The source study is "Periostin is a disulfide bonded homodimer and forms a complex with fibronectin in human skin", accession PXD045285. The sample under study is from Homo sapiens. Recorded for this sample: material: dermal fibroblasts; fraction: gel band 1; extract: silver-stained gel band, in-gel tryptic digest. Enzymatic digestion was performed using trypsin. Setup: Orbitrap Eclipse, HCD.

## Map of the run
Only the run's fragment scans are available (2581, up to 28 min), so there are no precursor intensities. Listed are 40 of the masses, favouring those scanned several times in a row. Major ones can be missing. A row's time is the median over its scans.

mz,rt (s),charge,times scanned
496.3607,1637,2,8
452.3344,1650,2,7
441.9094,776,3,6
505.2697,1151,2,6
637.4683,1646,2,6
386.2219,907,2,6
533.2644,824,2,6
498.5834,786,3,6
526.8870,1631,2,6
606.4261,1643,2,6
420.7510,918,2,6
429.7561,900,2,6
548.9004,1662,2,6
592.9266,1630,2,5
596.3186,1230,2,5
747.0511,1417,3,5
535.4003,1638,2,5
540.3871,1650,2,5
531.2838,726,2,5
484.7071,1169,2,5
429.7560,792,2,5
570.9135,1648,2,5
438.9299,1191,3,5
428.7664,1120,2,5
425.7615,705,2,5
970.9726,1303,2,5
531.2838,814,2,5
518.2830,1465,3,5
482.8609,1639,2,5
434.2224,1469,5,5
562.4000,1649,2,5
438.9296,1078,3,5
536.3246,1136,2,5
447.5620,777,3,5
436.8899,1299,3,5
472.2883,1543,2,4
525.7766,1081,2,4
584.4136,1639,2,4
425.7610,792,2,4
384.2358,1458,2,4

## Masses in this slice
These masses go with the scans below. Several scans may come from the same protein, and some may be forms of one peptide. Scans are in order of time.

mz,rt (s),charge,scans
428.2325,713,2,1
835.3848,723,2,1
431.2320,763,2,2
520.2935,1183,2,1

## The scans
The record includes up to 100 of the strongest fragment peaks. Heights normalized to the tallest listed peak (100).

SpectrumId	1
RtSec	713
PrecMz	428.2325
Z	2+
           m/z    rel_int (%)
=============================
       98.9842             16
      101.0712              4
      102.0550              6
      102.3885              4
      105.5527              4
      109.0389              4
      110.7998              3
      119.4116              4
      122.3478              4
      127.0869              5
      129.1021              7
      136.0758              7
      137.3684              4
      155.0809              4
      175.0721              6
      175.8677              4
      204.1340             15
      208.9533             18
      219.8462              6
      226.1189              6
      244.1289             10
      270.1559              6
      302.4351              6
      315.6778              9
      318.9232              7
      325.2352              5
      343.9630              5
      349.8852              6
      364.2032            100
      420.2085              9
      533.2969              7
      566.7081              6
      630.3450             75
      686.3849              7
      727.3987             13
Peptide: AGPPISEGK
Certainty: almost certain
Source protein: Corneodesmosin (CDSN, Q15517), a common contaminant
Fragment annotation: y2 +GK (204.1340), y4 +SE (420.2085), y5 +I (533.2969), y6 +P (630.3450), y6^2 (315.6778), y7 +P (727.3987), y7^2 (364.2032), b3 +AGP (226.1189), y1-18 (129.1021), a2 (101.0712), int(GP-28) (127.0869), int(GP) (155.0809), immonium E (102.0550)

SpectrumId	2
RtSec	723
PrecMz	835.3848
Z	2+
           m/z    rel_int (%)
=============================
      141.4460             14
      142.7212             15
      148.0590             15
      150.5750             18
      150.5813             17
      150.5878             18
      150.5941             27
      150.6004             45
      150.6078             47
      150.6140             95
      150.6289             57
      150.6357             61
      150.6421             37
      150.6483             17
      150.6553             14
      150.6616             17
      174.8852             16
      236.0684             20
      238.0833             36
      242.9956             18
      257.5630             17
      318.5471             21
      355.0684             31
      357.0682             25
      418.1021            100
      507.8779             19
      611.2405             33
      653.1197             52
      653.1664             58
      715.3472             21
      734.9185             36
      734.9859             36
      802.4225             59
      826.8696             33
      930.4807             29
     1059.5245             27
Peptide: QESHEQEVNREER
Certainty: about even
Source protein: Apolipoprotein B receptor (APOBR, Q0VD83), if the peptide is right
Fragment annotation: y6 (802.4225), y8 +QE (1059.5245), b5 (611.2405), precursor-17^2 (826.8696)

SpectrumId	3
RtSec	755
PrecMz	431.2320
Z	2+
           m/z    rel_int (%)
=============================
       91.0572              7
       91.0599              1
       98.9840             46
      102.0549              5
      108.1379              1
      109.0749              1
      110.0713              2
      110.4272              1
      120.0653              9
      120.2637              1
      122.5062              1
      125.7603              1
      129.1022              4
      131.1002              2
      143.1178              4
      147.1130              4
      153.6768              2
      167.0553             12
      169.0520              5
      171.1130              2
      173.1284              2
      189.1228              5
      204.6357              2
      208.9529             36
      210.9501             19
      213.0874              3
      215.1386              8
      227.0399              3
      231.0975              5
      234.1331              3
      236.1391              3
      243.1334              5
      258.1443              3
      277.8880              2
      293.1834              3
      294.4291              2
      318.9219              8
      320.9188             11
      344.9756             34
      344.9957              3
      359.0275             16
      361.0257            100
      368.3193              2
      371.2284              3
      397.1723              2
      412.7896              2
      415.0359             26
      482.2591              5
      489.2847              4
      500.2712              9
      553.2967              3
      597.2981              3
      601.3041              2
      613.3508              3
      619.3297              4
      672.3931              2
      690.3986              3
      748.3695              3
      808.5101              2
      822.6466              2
Peptide: LEKEIET
Certainty: highly likely
Source protein: Keratin, type I cytoskeletal 9 (KRT9, P35527) (or a close relative), a common contaminant
Fragment annotation: y1 +T (120.0653), y5 (619.3297), y6 +E (748.3695), b2 +LE (243.1334), b3 +K (371.2284), b4 +E (500.2712), b5 +I (613.3508), y1-18 (102.0549), y2-18 (231.0975), b4-18 (482.2591), a2 (215.1386)

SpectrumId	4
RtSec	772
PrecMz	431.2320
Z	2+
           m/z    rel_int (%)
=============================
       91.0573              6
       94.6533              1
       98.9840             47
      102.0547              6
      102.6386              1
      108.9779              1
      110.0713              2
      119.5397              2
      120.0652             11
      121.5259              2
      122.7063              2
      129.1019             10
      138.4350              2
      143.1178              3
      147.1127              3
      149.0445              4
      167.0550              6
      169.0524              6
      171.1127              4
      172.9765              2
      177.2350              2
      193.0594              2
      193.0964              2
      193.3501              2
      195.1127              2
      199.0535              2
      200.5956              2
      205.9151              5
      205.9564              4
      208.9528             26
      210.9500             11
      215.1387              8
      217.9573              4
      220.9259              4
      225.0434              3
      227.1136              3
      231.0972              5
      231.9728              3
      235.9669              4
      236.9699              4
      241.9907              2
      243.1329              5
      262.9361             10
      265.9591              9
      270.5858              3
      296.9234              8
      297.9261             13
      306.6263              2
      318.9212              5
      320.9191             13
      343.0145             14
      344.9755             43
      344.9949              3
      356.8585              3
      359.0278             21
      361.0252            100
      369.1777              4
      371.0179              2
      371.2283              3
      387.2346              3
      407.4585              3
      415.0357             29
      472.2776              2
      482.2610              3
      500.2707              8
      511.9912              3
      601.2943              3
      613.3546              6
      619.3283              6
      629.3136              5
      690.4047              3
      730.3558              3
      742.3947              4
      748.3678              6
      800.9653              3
The same precursor as scan 3 and at about the same time. The peaks in common include that scan's b2, b3, b4, b5, y1, y5 and y6.
Peptide: LEKEIET
Certainty: highly likely
Source protein: Keratin, type I cytoskeletal 9 (KRT9, P35527) (or a close relative), a common contaminant
Fragment annotation: y1 +T (120.0652), y5 (619.3283), y6 +E (748.3678), b2 +LE (243.1329), b3 +K (371.2283), b4 +E (500.2707), b5 +I (613.3546), b6 +E (742.3947), y1-18 (102.0547), y2-18 (231.0972), y6-18 (730.3558), b4-18 (482.2610), a2 (215.1387), a4 (472.2776)

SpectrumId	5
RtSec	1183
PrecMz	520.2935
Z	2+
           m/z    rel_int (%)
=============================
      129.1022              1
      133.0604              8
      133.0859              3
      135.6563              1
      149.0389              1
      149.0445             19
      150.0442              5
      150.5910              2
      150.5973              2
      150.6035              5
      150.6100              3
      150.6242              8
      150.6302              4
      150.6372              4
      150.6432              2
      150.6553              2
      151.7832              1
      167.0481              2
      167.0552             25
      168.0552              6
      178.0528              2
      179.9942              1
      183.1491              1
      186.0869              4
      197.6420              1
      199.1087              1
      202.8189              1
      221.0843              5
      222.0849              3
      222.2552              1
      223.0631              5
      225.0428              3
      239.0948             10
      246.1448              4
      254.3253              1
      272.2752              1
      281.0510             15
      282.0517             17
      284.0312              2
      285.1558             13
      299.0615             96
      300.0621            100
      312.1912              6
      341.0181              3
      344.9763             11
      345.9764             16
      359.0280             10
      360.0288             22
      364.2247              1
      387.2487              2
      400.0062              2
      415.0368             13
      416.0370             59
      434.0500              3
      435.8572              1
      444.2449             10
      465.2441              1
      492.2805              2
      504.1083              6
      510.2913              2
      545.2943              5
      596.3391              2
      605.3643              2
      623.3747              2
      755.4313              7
Peptide: NAVPITPTLN
Certainty: more likely than not
Source protein: Alpha-S2-casein (CSN1S2, P02663, Bos taurus), a common contaminant, if the peptide is right
Fragment annotation: y1 +N (133.0604), y2 +L (246.1448), y4 +PT (444.2449), y5 +T (545.2943), y7 +PI (755.4313), b2 +NA (186.0869), b3 +V (285.1558), b6 +PIT (596.3391)

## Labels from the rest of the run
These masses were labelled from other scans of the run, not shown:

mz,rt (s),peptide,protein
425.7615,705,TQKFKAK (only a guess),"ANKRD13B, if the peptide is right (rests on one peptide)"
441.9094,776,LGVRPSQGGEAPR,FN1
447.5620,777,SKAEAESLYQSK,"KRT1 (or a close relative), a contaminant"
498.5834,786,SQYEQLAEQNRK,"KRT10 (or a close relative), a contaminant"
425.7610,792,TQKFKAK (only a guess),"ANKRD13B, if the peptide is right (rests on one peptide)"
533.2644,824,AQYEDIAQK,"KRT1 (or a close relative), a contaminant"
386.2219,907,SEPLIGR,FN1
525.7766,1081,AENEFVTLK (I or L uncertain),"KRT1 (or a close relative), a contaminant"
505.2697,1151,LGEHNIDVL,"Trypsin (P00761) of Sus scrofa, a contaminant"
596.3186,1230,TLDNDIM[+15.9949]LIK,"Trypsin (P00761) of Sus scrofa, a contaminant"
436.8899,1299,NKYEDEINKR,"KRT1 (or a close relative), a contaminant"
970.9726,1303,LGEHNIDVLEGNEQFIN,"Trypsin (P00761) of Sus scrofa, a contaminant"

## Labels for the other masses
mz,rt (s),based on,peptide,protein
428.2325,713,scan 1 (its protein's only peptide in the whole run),AGPPISEGK,"CDSN, a contaminant (rests on one peptide)"
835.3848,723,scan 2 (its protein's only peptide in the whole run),QESHEQEVNREER (uncertain),"APOBR, if the peptide is right (rests on one peptide)"
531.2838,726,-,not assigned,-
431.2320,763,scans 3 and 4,LEKEIET,"KRT9 (or a close relative), a contaminant"
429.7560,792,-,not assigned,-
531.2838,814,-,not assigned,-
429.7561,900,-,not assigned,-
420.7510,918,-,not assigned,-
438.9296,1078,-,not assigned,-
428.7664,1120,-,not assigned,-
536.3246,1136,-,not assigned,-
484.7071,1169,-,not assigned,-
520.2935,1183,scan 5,NAVPITPTLN (uncertain),"CSN1S2 of Bos taurus, a contaminant, if the peptide is right"
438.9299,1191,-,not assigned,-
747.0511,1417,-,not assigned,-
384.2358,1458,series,"likely an ethoxylated polymer, in a series with steps of C2H4O",-
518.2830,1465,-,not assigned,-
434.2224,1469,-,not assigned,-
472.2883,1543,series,"likely an ethoxylated polymer, in a series with steps of C2H4O",-
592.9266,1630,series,"likely an ethoxylated polymer, in a series with steps of C2H4O",-
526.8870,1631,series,"likely an ethoxylated polymer, in a series with steps of C2H4O",-
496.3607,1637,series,"likely an ethoxylated polymer, in a series with steps of C2H4O",-
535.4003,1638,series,"likely an ethoxylated polymer, in a series with steps of C2H4O",-
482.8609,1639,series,"likely an ethoxylated polymer, in a series with steps of C2H4O",-
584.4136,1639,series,"likely an ethoxylated polymer, in a series with steps of C2H4O",-
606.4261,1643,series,"likely an ethoxylated polymer, in a series with steps of C2H4O",-
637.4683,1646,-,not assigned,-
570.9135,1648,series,"likely an ethoxylated polymer, in a series with steps of C2H4O",-
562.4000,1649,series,"likely an ethoxylated polymer, in a series with steps of C2H4O",-
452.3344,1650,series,"likely an ethoxylated polymer, in a series with steps of C2H4O",-
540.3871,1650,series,"likely an ethoxylated polymer, in a series with steps of C2H4O",-
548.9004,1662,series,"likely an ethoxylated polymer, in a series with steps of C2H4O",-